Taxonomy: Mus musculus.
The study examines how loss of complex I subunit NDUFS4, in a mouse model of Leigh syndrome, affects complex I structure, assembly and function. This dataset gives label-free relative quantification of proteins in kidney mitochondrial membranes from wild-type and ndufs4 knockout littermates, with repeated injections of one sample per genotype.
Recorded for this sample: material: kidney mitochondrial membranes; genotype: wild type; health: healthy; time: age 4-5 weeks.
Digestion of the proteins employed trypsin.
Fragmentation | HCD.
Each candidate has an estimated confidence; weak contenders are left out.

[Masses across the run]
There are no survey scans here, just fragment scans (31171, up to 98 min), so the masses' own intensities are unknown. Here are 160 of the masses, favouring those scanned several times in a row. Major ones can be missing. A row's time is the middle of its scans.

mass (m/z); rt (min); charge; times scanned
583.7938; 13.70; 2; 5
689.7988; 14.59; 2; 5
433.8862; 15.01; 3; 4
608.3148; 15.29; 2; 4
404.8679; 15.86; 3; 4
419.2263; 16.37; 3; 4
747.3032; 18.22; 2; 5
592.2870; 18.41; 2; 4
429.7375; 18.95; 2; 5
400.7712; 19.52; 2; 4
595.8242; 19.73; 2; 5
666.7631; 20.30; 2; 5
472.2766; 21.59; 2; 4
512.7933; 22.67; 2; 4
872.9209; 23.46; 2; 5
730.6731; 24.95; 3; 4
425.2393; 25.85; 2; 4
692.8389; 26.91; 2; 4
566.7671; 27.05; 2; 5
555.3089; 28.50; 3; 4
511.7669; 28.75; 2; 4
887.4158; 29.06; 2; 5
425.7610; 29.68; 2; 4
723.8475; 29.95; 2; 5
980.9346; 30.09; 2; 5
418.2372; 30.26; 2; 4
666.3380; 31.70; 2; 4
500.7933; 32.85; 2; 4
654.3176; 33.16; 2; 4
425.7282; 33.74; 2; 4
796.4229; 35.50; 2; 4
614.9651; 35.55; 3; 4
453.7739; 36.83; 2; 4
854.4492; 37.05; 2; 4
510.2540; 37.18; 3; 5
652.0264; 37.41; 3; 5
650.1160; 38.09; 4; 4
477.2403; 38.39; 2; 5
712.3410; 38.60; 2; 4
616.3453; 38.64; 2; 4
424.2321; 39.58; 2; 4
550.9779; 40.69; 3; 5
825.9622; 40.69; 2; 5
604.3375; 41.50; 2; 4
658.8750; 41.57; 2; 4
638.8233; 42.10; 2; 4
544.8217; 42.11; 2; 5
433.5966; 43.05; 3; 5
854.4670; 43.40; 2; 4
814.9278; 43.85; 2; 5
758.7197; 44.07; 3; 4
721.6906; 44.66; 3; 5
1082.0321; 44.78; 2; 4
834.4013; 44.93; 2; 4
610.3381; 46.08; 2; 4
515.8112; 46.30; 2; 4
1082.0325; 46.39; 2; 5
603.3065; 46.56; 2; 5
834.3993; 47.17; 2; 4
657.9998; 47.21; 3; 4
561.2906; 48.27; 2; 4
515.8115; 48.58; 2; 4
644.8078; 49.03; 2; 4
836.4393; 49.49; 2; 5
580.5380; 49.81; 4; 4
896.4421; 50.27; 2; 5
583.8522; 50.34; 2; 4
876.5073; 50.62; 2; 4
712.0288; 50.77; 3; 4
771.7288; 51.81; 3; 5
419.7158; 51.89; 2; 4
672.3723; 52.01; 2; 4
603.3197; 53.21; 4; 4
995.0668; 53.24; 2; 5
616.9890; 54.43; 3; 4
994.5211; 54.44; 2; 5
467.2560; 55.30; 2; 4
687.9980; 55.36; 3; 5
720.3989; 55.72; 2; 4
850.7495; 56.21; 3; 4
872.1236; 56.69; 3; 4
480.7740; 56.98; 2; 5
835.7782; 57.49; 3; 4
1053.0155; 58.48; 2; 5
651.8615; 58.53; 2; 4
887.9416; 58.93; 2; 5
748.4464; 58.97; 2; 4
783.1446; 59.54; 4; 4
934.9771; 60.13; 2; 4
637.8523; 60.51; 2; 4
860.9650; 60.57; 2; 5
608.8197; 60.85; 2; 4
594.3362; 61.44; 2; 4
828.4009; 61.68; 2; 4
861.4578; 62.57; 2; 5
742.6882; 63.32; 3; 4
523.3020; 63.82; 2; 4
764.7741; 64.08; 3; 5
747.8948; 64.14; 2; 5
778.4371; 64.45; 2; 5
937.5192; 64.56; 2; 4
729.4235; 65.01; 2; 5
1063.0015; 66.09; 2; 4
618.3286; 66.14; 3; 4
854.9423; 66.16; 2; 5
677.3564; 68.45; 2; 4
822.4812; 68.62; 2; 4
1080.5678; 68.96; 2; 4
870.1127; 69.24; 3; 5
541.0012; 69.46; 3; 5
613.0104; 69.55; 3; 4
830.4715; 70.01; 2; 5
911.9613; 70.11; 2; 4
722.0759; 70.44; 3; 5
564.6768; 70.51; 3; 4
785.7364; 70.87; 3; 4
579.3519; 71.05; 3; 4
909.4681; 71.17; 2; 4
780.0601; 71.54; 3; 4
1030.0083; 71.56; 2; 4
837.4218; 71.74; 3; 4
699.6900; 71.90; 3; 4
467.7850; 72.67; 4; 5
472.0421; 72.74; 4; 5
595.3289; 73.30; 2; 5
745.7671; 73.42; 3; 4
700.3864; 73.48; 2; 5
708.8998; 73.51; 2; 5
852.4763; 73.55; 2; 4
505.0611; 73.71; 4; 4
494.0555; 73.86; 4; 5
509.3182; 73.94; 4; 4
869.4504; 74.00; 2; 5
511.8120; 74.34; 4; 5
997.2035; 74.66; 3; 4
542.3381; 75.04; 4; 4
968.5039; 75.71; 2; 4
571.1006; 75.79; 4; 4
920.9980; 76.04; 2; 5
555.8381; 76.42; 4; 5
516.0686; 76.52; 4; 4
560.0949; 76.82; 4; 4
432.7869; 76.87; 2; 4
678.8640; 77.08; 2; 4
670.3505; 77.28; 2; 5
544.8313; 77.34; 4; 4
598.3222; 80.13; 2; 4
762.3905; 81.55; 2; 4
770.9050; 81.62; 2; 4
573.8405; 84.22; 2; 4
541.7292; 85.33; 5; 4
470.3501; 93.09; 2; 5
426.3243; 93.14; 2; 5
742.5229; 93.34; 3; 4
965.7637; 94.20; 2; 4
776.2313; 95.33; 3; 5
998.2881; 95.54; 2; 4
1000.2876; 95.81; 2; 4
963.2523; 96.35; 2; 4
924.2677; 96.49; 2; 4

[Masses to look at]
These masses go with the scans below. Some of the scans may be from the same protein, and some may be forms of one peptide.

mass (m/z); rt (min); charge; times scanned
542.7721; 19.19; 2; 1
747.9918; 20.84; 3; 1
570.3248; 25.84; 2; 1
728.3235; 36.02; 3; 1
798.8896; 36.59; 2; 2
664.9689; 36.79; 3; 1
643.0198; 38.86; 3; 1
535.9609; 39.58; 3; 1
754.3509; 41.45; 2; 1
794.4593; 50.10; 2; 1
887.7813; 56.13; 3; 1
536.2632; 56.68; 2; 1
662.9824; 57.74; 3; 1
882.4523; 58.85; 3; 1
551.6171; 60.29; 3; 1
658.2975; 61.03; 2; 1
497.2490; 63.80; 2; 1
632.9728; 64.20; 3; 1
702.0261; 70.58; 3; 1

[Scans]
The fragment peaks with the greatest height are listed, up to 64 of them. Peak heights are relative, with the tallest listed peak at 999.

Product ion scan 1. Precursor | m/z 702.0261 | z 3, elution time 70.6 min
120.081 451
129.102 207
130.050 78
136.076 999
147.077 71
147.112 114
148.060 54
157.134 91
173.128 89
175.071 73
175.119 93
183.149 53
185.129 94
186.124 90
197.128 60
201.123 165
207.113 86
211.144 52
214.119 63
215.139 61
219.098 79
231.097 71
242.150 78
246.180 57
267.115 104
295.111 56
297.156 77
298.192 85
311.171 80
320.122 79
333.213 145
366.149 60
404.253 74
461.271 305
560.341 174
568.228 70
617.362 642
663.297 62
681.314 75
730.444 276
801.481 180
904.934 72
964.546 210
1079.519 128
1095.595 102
Hits:
1) SSYTELQSIMYALGVGASVK [very high, 99%]
From: Peroxisomal multifunctional enzyme type 2 (Hsd17b4, P51660)
Fragment annotation:
  129.10 y1-H2O+
  136.08 imm(Y)
  147.08 a2+
  147.11 y1+
  157.13 int. AL-CO
  173.13 int. SI-CO
  175.07 b2+
  185.13 int. AL
  201.12 int. SI
  214.12 int. GVG
  231.10 int. TE
  242.15 int. LQ
  246.18 y2+
  267.12 int. MY-CO
  295.11 int. MY
  320.12 b3-H2O+
  333.21 y3+
  366.15 int. MYA
  404.25 y4+
  461.27 y5+
  560.34 y6+
  568.23 b5+
  617.36 y7+
  663.30 b6-H2O+
  681.31 b6+
  730.44 y8+
  801.48 y9+
  964.55 y10+
  1095.60 y11+

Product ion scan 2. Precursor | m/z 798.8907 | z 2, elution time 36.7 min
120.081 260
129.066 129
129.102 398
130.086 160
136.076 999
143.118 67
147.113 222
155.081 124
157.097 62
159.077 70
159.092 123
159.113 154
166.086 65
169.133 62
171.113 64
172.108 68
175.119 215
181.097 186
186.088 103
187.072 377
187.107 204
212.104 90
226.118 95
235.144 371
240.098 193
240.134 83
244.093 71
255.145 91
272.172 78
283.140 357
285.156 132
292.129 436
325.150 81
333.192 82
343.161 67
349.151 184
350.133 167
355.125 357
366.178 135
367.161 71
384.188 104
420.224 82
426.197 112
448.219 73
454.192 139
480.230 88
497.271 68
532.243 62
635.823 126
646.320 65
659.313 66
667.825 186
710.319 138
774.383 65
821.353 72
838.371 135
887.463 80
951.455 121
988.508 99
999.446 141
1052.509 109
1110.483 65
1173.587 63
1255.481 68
Hits:
1) VYPGQTLQTEM(ox)WK [very high, 99%]
From: Peroxisomal multifunctional enzyme type 2 (Hsd17b4, P51660)
Fragment annotation:
  129.10 y1-H2O+
  130.09 y1-NH3+
  136.08 imm(Y)
  147.11 y1+
  159.09 imm(W)
  235.14 a2+
  283.14 int. PGQ
  333.19 y2+
  384.19 int. PGQT
  480.23 y3+
  497.27 int. PGQTL
  635.82 y11-CH4SO++
  646.32 b6+
  659.31 y11-NH3++
  667.83 y11++
  710.32 y5+
  774.38 y6-CH4SO+
  821.35 y6-NH3+
  838.37 y6+
  887.46 b8+
  951.46 y7+
  988.51 b9+
  1052.51 y8+
  1173.59 y10-CH4SO+

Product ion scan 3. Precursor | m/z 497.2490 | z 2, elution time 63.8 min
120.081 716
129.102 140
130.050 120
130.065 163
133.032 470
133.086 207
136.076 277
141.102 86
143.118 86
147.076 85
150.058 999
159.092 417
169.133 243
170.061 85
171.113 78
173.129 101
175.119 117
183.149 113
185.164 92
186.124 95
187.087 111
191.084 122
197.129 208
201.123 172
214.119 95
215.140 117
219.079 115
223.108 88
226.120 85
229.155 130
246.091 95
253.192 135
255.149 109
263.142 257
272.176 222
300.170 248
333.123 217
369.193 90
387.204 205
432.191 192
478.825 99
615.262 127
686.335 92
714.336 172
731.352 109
Hits:
1) WLSMNVLM [high, 95%]
From: Glycine amidinotransferase, mitochondrial (Gatm, Q9D964)
Fragment annotation:
  150.06 y1+
  159.09 imm(W)
  263.14 y2+
  272.18 a2+
  300.17 b2+
  333.12 int. SMN
  369.19 b3-H2O+
  387.20 b3+
  432.19 int. SMNV
  615.26 b5-NH3+
  714.34 b6-NH3+
  731.35 b6+

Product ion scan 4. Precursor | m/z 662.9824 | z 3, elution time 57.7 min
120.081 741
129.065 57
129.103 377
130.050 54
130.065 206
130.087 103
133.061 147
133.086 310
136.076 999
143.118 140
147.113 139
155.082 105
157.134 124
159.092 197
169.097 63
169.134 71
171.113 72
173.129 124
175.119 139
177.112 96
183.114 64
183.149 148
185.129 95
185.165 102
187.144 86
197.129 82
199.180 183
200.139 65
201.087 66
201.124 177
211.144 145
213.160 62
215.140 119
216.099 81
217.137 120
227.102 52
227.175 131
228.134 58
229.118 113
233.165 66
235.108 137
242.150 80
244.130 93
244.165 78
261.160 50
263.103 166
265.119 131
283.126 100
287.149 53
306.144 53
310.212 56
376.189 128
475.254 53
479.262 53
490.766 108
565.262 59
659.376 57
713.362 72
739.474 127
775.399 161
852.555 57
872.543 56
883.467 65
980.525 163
Hits:
1) SMM(ox)N(deam)GGLAEVPGLSFNFAK [moderate, 70%]
2) anything else [very low, 30%]
From: Peroxisomal multifunctional enzyme type 2 (Hsd17b4, P51660), if the peptide is right
Fragment annotation:
  120.08 imm(F)
  129.10 y1-H2O+
  130.09 y1-NH3+
  147.11 y1+
  183.11 y3++
  200.14 y2-H2O+
  201.12 y2-NH3+
  479.26 y4+
  490.77 y9++
  713.36 y6+
  883.47 y8+
  980.53 y9+

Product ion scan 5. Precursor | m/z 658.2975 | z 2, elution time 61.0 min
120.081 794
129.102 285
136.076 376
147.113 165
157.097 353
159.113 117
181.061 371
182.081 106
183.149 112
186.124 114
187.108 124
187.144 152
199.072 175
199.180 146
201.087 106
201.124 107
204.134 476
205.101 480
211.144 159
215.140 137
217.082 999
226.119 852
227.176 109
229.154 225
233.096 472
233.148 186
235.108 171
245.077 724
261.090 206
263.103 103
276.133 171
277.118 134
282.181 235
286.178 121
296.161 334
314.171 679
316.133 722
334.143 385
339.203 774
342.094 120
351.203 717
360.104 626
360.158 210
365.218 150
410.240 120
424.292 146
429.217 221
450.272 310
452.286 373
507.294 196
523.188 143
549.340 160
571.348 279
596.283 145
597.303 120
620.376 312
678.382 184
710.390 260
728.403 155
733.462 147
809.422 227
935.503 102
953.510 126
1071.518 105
Hits:
1) DEDFMEVVFGK [very high, 99%]
From: Peroxisomal multifunctional enzyme type 2 (Hsd17b4, P51660)
Fragment annotation:
  120.08 imm(F)
  129.10 y1-H2O+
  147.11 y1+
  186.12 y2-H2O+
  187.11 y2-NH3+
  204.13 y2+
  217.08 a2+
  245.08 b2+
  342.09 b3-H2O+
  351.20 y3+
  360.10 b3+
  360.16 int. MEV
  450.27 y4+
  523.19 int. EDFM
  549.34 y5+
  678.38 y6+
  809.42 y7+
  1071.52 y9+

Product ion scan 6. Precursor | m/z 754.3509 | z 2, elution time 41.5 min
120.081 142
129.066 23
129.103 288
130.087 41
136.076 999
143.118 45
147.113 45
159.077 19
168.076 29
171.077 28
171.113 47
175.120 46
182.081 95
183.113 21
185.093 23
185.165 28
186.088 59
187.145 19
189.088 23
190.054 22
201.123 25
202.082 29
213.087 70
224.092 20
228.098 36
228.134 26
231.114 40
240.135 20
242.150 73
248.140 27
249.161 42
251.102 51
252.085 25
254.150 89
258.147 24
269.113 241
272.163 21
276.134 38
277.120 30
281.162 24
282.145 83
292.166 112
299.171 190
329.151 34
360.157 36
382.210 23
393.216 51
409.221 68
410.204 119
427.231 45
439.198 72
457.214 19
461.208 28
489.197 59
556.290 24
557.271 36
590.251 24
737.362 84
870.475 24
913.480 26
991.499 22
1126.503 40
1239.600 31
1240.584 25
Hits:
1) YKTPDFESTGLYS [low, 45%]
2) anything else [low, 55%]
From: Glycine amidinotransferase, mitochondrial (Gatm, Q9D964), if the peptide is right
Fragment annotation:
  120.08 imm(F)
  136.08 imm(Y)
  251.10 y2-H2O+
  254.15 int. TGL-H2O
  269.11 y2+
  272.16 int. TGL
  292.17 b2+
  360.16 int. PDF
  393.22 b3+
  489.20 int. PDFE
  1126.50 b10+
  1239.60 b11+

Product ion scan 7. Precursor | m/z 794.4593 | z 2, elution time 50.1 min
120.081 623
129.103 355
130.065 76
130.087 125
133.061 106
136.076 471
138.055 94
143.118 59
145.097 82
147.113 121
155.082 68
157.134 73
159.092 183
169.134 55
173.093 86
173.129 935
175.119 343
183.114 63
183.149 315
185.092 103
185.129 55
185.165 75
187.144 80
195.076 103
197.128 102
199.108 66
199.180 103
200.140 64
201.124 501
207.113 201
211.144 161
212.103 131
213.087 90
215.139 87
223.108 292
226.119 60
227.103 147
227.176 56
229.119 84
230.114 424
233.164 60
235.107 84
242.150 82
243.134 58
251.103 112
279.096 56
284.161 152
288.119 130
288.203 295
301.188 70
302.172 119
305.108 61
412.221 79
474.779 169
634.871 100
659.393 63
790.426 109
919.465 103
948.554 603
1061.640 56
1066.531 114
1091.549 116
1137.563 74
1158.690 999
Hits:
1) SITQPLPSSYLIIR [very high, 99%]
From: Oxysterol-binding protein-related protein 8 (Osbpl8, B9EJ86)
Fragment annotation:
  136.08 imm(Y)
  173.13 a2+
  175.12 y1+
  183.11 b2-H2O+
  183.15 int. PL-CO
  185.09 int. PS
  187.14 int. IT-CO
  197.13 int. IT-H2O
  199.18 int. LI-CO
  201.12 b2+
  211.14 int. PL
  212.10 int. TQ-H2O
  215.14 int. IT
  223.11 int. SY-CO
  226.12 int. QP
  227.18 int. LI
  230.11 int. TQ
  251.10 int. SY
  284.16 b3-H2O+
  288.20 y2+
  302.17 b3+
  412.22 b4-H2O+
  474.78 y8++
  634.87 y11-H2O++
  948.55 y8+
  1061.64 y9+
  1158.69 y10+

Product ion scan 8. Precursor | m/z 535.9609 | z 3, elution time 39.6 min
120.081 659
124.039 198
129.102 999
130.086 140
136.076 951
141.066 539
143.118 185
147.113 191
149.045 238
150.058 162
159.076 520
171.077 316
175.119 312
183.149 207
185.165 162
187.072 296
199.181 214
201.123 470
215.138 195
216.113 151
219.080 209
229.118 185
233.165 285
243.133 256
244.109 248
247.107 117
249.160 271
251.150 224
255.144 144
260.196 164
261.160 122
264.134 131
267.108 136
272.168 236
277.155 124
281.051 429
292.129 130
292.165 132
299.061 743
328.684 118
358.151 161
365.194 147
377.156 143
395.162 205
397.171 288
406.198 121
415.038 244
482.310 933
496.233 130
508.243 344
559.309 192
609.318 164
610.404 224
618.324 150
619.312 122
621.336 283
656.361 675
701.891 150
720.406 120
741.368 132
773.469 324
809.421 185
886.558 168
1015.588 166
Hits:
1) GEQYLELYKPLPR [very high, 99%]
From: Peroxisomal multifunctional enzyme type 2 (Hsd17b4, P51660)
Fragment annotation:
  136.08 imm(Y)
  159.08 a2+
  175.12 y1+
  187.07 b2+
  255.14 y2-NH3+
  272.17 y2+
  406.20 int. YLE
  482.31 y4+
  610.40 y5+
  701.89 y11-NH3++
  773.47 y6+
  886.56 y7+
  1015.59 y8+

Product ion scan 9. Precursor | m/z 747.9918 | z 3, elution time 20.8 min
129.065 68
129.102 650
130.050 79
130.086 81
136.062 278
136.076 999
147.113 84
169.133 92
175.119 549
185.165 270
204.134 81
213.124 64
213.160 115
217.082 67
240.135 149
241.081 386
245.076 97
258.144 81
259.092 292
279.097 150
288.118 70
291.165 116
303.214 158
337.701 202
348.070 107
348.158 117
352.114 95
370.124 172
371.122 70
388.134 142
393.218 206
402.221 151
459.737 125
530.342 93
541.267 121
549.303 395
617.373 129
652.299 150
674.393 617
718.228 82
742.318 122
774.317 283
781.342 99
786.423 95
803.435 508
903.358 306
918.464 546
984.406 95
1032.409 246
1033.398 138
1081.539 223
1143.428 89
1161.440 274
Hits:
1) KEEEEEEEEYDEGSNLKR [very high, 99%]
From: Malectin (Mlec, Q6ZQI3)
Fragment annotation:
  136.08 imm(Y)
  175.12 y1+
  217.08 int. DE-CO
  240.14 b2-H2O+
  241.08 int. EE-H2O
  245.08 int. DE
  258.14 b2+
  259.09 int. EE
  279.10 int. YD
  303.21 y2+
  337.70 y6++
  370.12 int. EEE-H2O
  388.13 int. EEE
  393.22 y7-H2O++
  402.22 y7++
  459.74 y8++
  530.34 y4+
  541.27 y9++
  617.37 y5+
  674.39 y6+
  742.32 precursor-NH3+++
  774.32 b6+
  803.44 y7+
  903.36 b7+
  918.46 y8+
  984.41 y16-NH3++
  1032.41 b8+
  1081.54 y9+
  1143.43 b9-H2O+
  1161.44 b9+

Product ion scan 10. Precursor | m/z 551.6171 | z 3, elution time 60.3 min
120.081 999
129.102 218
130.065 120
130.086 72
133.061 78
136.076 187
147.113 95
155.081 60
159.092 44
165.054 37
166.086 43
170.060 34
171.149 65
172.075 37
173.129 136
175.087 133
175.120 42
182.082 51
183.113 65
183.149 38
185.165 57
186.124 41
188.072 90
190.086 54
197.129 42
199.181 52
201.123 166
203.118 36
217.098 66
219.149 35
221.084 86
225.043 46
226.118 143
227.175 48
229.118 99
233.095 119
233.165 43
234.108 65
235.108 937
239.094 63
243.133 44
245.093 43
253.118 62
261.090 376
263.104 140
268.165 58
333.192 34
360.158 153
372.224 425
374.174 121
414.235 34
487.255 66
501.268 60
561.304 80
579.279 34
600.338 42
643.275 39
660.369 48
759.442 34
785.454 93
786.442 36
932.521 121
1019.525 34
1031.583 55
Hits:
1) DFMEVVFGKLDPQK [very high, 99%]
From: Peroxisomal multifunctional enzyme type 2 (Hsd17b4, P51660)
Fragment annotation:
  120.08 imm(F)
  129.10 y1-H2O+
  130.09 y1-NH3+
  147.11 y1+
  186.12 int. GK
  201.12 int. EV-CO
  226.12 int. PQ
  229.12 int. EV
  233.10 int. ME-CO
  235.11 a2+
  245.09 b2-H2O+
  261.09 int. ME
  263.10 b2+
  333.19 int. FGK
  360.16 int. MEV
  372.22 y3+
  414.24 int. GKLD
  487.26 y4+
  600.34 y5+
  785.45 y7+
  932.52 y8+
  1031.58 y9+

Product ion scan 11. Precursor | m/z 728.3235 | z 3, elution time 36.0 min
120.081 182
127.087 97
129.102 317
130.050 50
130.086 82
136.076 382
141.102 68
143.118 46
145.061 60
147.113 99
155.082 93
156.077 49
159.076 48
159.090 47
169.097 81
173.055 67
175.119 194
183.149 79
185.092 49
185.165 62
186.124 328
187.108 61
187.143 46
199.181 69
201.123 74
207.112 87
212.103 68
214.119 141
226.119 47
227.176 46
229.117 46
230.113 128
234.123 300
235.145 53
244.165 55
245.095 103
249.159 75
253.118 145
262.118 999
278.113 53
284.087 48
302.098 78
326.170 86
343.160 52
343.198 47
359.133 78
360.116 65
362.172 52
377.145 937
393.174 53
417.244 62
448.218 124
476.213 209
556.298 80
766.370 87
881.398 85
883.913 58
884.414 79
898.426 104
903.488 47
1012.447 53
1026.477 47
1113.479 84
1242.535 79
Hits:
1) DGEDPLDAESQQGGGGNPFHR [high, 85%]
2) anything else [very low, 15%]
From: DnaJ homolog subfamily C member 3 (Dnajc3, Q91YW3)
Fragment annotation:
  120.08 imm(F)
  145.06 a2+
  173.06 b2+
  175.12 y1+
  284.09 b3-H2O+
  302.10 b3+
  556.30 y4+
  881.40 y9-NH3+
  883.91 y17++
  884.41 y17++ iso1
  898.43 y9+
  1026.48 y10+

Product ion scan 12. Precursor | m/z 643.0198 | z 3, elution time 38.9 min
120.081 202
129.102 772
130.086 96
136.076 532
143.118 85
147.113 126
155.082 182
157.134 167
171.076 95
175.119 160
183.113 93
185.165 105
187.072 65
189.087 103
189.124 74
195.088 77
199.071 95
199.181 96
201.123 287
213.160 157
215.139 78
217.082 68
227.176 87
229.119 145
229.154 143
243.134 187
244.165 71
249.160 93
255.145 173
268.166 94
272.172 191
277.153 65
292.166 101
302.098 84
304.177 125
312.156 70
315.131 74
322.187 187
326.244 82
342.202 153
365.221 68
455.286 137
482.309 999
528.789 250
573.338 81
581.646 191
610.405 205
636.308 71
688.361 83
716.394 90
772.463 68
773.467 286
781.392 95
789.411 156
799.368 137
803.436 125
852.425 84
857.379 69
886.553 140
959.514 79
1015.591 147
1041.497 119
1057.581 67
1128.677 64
Compared with scan 8, this peptide measures about 321.18 Da heavier. Recurring here: that scan's y1+, y2+, y4+, y5+, y6+, y7+ and y8+.
Hits:
1) ALHGEQYLELYKPLPR [very high, 99%]
From: Peroxisomal multifunctional enzyme type 2 (Hsd17b4, P51660)
Fragment annotation:
  136.08 imm(Y)
  157.13 a2+
  175.12 y1+
  255.15 y2-NH3+
  272.17 y2+
  304.18 b3-H2O+
  315.13 int. GEQ
  322.19 b3+
  482.31 y4+
  581.65 y14+++
  610.41 y5+
  636.31 b6+
  773.47 y6+
  799.37 b7+
  803.44 y13++
  886.55 y7+
  1015.59 y8+
  1041.50 b9+
  1128.68 y9+
Probable second peptide in the scan: DIPGLTDTTVPR/2 at m/z 642.84, with b2+ 229.12, y5+ 573.34, y6+ 688.36, y7+ 789.41, y9+ 959.51

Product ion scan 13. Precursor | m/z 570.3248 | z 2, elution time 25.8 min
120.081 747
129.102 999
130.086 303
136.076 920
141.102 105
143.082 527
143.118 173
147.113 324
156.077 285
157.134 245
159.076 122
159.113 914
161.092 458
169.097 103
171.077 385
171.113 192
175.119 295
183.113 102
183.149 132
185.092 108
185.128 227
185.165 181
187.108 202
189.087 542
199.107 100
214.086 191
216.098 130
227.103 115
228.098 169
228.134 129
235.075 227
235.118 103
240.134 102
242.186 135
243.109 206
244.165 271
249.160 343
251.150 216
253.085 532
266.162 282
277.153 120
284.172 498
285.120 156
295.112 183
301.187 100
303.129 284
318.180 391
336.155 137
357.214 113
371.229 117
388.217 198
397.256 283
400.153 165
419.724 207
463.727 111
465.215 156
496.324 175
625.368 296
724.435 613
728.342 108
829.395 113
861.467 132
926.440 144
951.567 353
Hits:
1) STGGIVEVLHK [very high, 99%]
From: Peroxisomal multifunctional enzyme type 2 (Hsd17b4, P51660)
Fragment annotation:
  129.10 y1-H2O+
  130.09 y1-NH3+
  147.11 y1+
  161.09 a2+
  171.08 b2-H2O+
  189.09 b2+
  216.10 int. TGG
  228.10 b3-H2O+
  228.13 int. GGI
  266.16 y2-H2O+
  284.17 y2+
  285.12 b4-H2O+
  303.13 b4+
  397.26 y3+
  496.32 y4+
  625.37 y5+
  724.44 y6+
  951.57 y9+

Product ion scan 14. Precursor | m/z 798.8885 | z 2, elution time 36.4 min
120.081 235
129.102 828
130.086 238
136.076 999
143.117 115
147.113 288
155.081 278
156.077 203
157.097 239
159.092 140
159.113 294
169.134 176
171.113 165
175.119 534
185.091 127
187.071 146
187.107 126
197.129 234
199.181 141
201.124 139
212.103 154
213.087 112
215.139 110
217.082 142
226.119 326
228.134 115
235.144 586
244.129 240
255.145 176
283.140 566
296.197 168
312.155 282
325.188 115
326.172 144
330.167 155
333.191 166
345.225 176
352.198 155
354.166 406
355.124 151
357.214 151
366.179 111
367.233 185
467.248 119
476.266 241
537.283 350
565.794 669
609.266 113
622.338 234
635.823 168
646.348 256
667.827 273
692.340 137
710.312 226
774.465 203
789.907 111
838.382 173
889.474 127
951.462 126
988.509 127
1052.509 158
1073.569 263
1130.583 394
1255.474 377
Same precursor as scan 2 and at about the same time. The peaks in common include scan 2's b9+, y1+, y2+, y5+, y6+, y7+, y8+ and y11++.
Hits:
1) VYPGQTLQTEM(ox)WK [very high, 99%]
From: Peroxisomal multifunctional enzyme type 2 (Hsd17b4, P51660)
Fragment annotation:
  129.10 y1-H2O+
  130.09 y1-NH3+
  136.08 imm(Y)
  147.11 y1+
  159.09 imm(W)
  235.14 a2+
  283.14 int. PGQ
  333.19 y2+
  609.27 y4+
  635.82 y11-CH4SO++
  667.83 y11++
  710.31 y5+
  838.38 y6+
  951.46 y7+
  988.51 b9+
  1052.51 y8+

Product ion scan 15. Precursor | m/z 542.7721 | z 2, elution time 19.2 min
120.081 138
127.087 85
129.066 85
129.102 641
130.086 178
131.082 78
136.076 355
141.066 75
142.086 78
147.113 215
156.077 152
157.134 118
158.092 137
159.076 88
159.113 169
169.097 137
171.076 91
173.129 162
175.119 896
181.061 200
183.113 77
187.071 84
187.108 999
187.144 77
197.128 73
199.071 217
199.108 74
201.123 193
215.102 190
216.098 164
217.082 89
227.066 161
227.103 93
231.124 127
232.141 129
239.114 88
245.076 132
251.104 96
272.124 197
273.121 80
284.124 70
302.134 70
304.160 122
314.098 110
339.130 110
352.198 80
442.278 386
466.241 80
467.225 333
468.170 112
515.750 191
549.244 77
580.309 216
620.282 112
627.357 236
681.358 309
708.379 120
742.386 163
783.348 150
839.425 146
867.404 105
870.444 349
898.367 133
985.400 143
Hits:
1) DVGADGQPLGR [very high, 99%]
From: Peptidyl-prolyl cis-trans isomerase F, mitochondrial (Ppif, Q99KR7)
Fragment annotation:
  158.09 y1-NH3+
  175.12 y1+
  187.11 a2+
  215.10 b2+
  232.14 y2+
  272.12 b3+
  442.28 y4+
  627.36 y6+
  742.39 y7+
  870.44 y9+

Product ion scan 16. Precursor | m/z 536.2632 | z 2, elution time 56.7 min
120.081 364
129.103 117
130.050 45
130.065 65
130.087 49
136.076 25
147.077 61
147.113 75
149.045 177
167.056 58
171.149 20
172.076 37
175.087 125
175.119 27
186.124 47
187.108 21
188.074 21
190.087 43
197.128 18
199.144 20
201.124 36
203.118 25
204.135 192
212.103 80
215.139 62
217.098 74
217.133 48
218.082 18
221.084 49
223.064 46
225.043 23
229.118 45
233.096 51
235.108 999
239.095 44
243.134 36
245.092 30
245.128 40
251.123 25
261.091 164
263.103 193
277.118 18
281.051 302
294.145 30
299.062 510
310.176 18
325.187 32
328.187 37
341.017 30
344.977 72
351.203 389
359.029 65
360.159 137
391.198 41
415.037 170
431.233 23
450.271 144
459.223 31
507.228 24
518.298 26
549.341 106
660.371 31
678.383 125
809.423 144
Relative to scan 5, the neutral mass is about 244.07 Da lighter. The peaks in common include that scan's y1+, y2+, y3+, y4+, y5+, y6+ and y7+.
Hits:
1) DFMEVVFGK [very high, 99%]
From: Peroxisomal multifunctional enzyme type 2 (Hsd17b4, P51660)
Fragment annotation:
  120.08 imm(F)
  129.10 y1-H2O+
  130.09 y1-NH3+
  147.11 y1+
  171.15 int. VV-CO
  186.12 y2-H2O+
  187.11 y2-NH3+
  199.14 int. VV
  201.12 int. EV-CO
  204.14 y2+
  229.12 int. EV
  233.10 int. ME-CO
  235.11 a2+
  245.09 b2-H2O+
  261.09 int. ME
  263.10 b2+
  310.18 int. EVV-H2O
  328.19 int. EVV
  351.20 y3+
  360.16 int. MEV
  450.27 y4+
  507.23 int. FMEV
  549.34 y5+
  660.37 y6-H2O+
  678.38 y6+
  809.42 y7+

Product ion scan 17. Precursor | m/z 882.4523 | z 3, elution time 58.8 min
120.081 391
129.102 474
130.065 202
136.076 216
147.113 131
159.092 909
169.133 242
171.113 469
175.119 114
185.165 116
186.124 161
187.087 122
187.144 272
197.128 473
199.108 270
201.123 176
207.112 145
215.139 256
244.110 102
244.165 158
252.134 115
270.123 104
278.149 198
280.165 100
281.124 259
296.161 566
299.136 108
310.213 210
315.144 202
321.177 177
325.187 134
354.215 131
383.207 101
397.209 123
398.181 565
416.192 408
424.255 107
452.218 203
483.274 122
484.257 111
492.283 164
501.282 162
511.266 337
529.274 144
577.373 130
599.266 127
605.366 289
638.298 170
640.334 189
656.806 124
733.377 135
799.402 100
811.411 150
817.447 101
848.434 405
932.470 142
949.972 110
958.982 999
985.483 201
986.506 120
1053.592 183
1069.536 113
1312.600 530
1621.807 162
Hits:
1) AGWTIVTPPTPVIPDDHPLWMSSK [very high, 99%]
From: Glycine amidinotransferase, mitochondrial (Gatm, Q9D964)
Fragment annotation:
  129.10 y1-H2O+
  147.11 y1+
  159.09 imm(W)
  169.13 int. PV-CO
  171.11 int. TP-CO
  187.14 int. TI-CO
  197.13 int. PV
  199.11 int. TP
  201.12 int. VT
  215.14 int. TI
  244.11 int. GW
  278.15 int. TPP-H2O
  296.16 int. TPP
  310.21 int. PVI
  315.14 b3+
  321.18 y3+
  397.21 int. TPPT
  398.18 b4-H2O+
  416.19 b4+
  452.22 y4+
  492.28 int. PPTPV
  501.28 a5+
  511.27 b5-H2O+
  529.27 b5+
  599.27 y10-H2O++
  605.37 int. PPTPVI
  638.30 y5+
  656.81 y11++
  733.38 y6-H2O+
  811.41 y14++
  848.43 y7+
  949.97 y17-H2O++
  958.98 y17++
  985.48 y8+
  1312.60 y11+
  1621.81 y14+

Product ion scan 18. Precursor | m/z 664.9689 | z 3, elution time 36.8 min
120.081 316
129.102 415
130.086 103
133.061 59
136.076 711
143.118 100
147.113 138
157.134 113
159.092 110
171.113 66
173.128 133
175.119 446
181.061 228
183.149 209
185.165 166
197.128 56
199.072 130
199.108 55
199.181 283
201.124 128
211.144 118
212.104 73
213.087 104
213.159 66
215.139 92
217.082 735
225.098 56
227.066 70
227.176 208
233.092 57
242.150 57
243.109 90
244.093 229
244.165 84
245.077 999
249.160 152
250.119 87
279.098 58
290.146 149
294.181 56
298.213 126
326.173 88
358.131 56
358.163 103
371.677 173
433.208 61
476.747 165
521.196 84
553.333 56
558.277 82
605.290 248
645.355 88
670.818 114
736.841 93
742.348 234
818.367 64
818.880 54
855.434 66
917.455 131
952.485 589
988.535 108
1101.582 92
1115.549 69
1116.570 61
Hits:
1) DELYDQNYPIHSVEDR [very high, 99%]
From: Glycine amidinotransferase, mitochondrial (Gatm, Q9D964)
Fragment annotation:
  136.08 imm(Y)
  175.12 y1+
  183.15 int. PI-CO
  211.14 int. PI
  217.08 a2+
  225.10 int. HS
  227.07 b2-H2O+
  243.11 int. QN
  244.09 int. DQ
  245.08 b2+
  279.10 int. YD
  290.15 y2+
  358.16 b3+
  371.68 y6++
  476.75 y8++
  521.20 int. YDQN
  558.28 y9++
  605.29 y5+
  670.82 y11-NH3++
  736.84 y12++
  742.35 y6+
  818.37 y13++
  855.43 y7+
  952.49 y8+
  1115.55 y9+

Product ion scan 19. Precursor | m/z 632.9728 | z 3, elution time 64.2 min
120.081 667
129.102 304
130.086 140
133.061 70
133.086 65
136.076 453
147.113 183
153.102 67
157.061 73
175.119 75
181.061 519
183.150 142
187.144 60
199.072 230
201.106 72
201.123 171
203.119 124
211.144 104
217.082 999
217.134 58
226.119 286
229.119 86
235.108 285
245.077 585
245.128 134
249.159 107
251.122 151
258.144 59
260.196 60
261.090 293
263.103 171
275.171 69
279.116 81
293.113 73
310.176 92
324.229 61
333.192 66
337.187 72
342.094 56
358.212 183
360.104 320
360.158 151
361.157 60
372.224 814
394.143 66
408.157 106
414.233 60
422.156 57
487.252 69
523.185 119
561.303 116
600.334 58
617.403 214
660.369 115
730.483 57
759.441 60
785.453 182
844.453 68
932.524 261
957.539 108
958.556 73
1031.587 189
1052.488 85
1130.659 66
Against scan 10, this peptide measures about 244.07 Da heavier. Shared peaks include that scan's y1+, y3+, y4+, y5+, y7+, y8+ and y9+.
Hits:
1) DEDFMEVVFGKLDPQK [very high, 99%]
From: Peroxisomal multifunctional enzyme type 2 (Hsd17b4, P51660)
Fragment annotation:
  120.08 imm(F)
  129.10 y1-H2O+
  130.09 y1-NH3+
  147.11 y1+
  201.12 int. EV-CO
  217.08 a2+
  226.12 int. PQ
  229.12 int. EV
  235.11 int. DF-CO
  245.08 b2+
  251.12 int. FM-CO
  258.14 y2-NH3+
  261.09 int. ME
  263.10 int. DF
  275.17 y2+
  279.12 int. FM
  333.19 int. FGK
  342.09 b3-H2O+
  360.10 b3+
  360.16 int. MEV
  372.22 y3+
  394.14 int. DFM
  408.16 int. FME
  414.23 int. GKLD
  487.25 y4+
  523.19 int. EDFM
  600.33 y5+
  785.45 y7+
  932.52 y8+
  1031.59 y9+
  1130.66 y10+

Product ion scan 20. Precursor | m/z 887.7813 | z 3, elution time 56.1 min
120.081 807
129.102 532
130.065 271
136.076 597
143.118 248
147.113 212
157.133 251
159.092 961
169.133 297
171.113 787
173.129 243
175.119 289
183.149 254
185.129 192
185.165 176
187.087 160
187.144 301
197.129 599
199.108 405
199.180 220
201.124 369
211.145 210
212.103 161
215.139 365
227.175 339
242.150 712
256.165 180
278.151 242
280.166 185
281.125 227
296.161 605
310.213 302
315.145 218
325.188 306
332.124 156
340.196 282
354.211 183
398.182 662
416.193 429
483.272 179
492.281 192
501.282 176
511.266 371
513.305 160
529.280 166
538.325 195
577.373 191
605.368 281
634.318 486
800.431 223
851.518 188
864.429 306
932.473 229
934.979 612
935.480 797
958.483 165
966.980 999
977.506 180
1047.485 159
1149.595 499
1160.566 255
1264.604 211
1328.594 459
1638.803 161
Compared with scan 17, the neutral mass is about 15.99 Da heavier. Shared peaks include scan 17's b3+, b4+, b5+ and y1+. Moved by the same mass, divided by the ion's charge: scan 17's y7+ to 864.43, y11+ to 1328.59, y17++ to 966.98.
Hits:
1) AGWTIVTPPTPVIPDDHPLWM(ox)SSK [high, 90%]
From: Glycine amidinotransferase, mitochondrial (Gatm, Q9D964)
Fragment annotation:
  129.10 y1-H2O+
  147.11 y1+
  159.09 imm(W)
  278.15 int. TPP-H2O
  296.16 int. TPP
  310.21 int. PVI
  315.15 b3+
  398.18 b4-H2O+
  416.19 b4+
  492.28 int. PPTPV
  501.28 a5+
  511.27 b5-H2O+
  529.28 b5+
  605.37 int. PPTPVI
  800.43 y7-CH4SO+
  864.43 y7+
  934.98 y17-CH4SO++
  935.48 y17-CH4SO++ iso1
  966.98 y17++
  1264.60 y11-CH4SO+
  1328.59 y11+

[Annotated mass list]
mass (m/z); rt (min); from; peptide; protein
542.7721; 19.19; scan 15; DVGADGQPLGR; Ppif
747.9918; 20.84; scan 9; KEEEEEEEEYDEGSNLKR; Mlec
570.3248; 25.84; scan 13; STGGIVEVLHK; Hsd17b4
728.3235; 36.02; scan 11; DGEDPLDAESQQGGGGNPFHR; Dnajc3
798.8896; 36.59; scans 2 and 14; VYPGQTLQTEM(ox)WK; Hsd17b4
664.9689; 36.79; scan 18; DELYDQNYPIHSVEDR; Gatm
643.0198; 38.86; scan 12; ALHGEQYLELYKPLPR; Hsd17b4
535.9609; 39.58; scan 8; GEQYLELYKPLPR; Hsd17b4
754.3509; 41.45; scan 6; YKTPDFESTGLYS (only a guess); Gatm, if the peptide is right
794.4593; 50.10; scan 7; SITQPLPSSYLIIR; Osbpl8
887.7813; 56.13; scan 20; AGWTIVTPPTPVIPDDHPLWM(ox)SSK; Gatm
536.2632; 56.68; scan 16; DFMEVVFGK; Hsd17b4
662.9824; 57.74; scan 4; SMM(ox)N(deam)GGLAEVPGLSFNFAK (uncertain); Hsd17b4, if the peptide is right
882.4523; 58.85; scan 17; AGWTIVTPPTPVIPDDHPLWMSSK; Gatm
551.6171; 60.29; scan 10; DFMEVVFGKLDPQK; Hsd17b4
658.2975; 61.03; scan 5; DEDFMEVVFGK; Hsd17b4
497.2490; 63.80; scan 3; WLSMNVLM; Gatm
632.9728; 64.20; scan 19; DEDFMEVVFGKLDPQK; Hsd17b4
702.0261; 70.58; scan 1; SSYTELQSIMYALGVGASVK; Hsd17b4

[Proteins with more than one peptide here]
- Scans 1, 2, 5, 8, 10, 12, 13, 14, 16 and 19: 9 peptides of Peroxisomal multifunctional enzyme type 2 (Hsd17b4, P51660). These scans cover residues 291-301, 336-355, 403-418, 566-578 and 691-706 of its 735 residues. Scan 4 may belong here too.
- Scans 3, 17, 18 and 20: 3 peptides of Glycine amidinotransferase, mitochondrial (Gatm, Q9D964). These scans cover residues 220-235 and 333-364 of its 423 residues. Scan 6 may belong here too.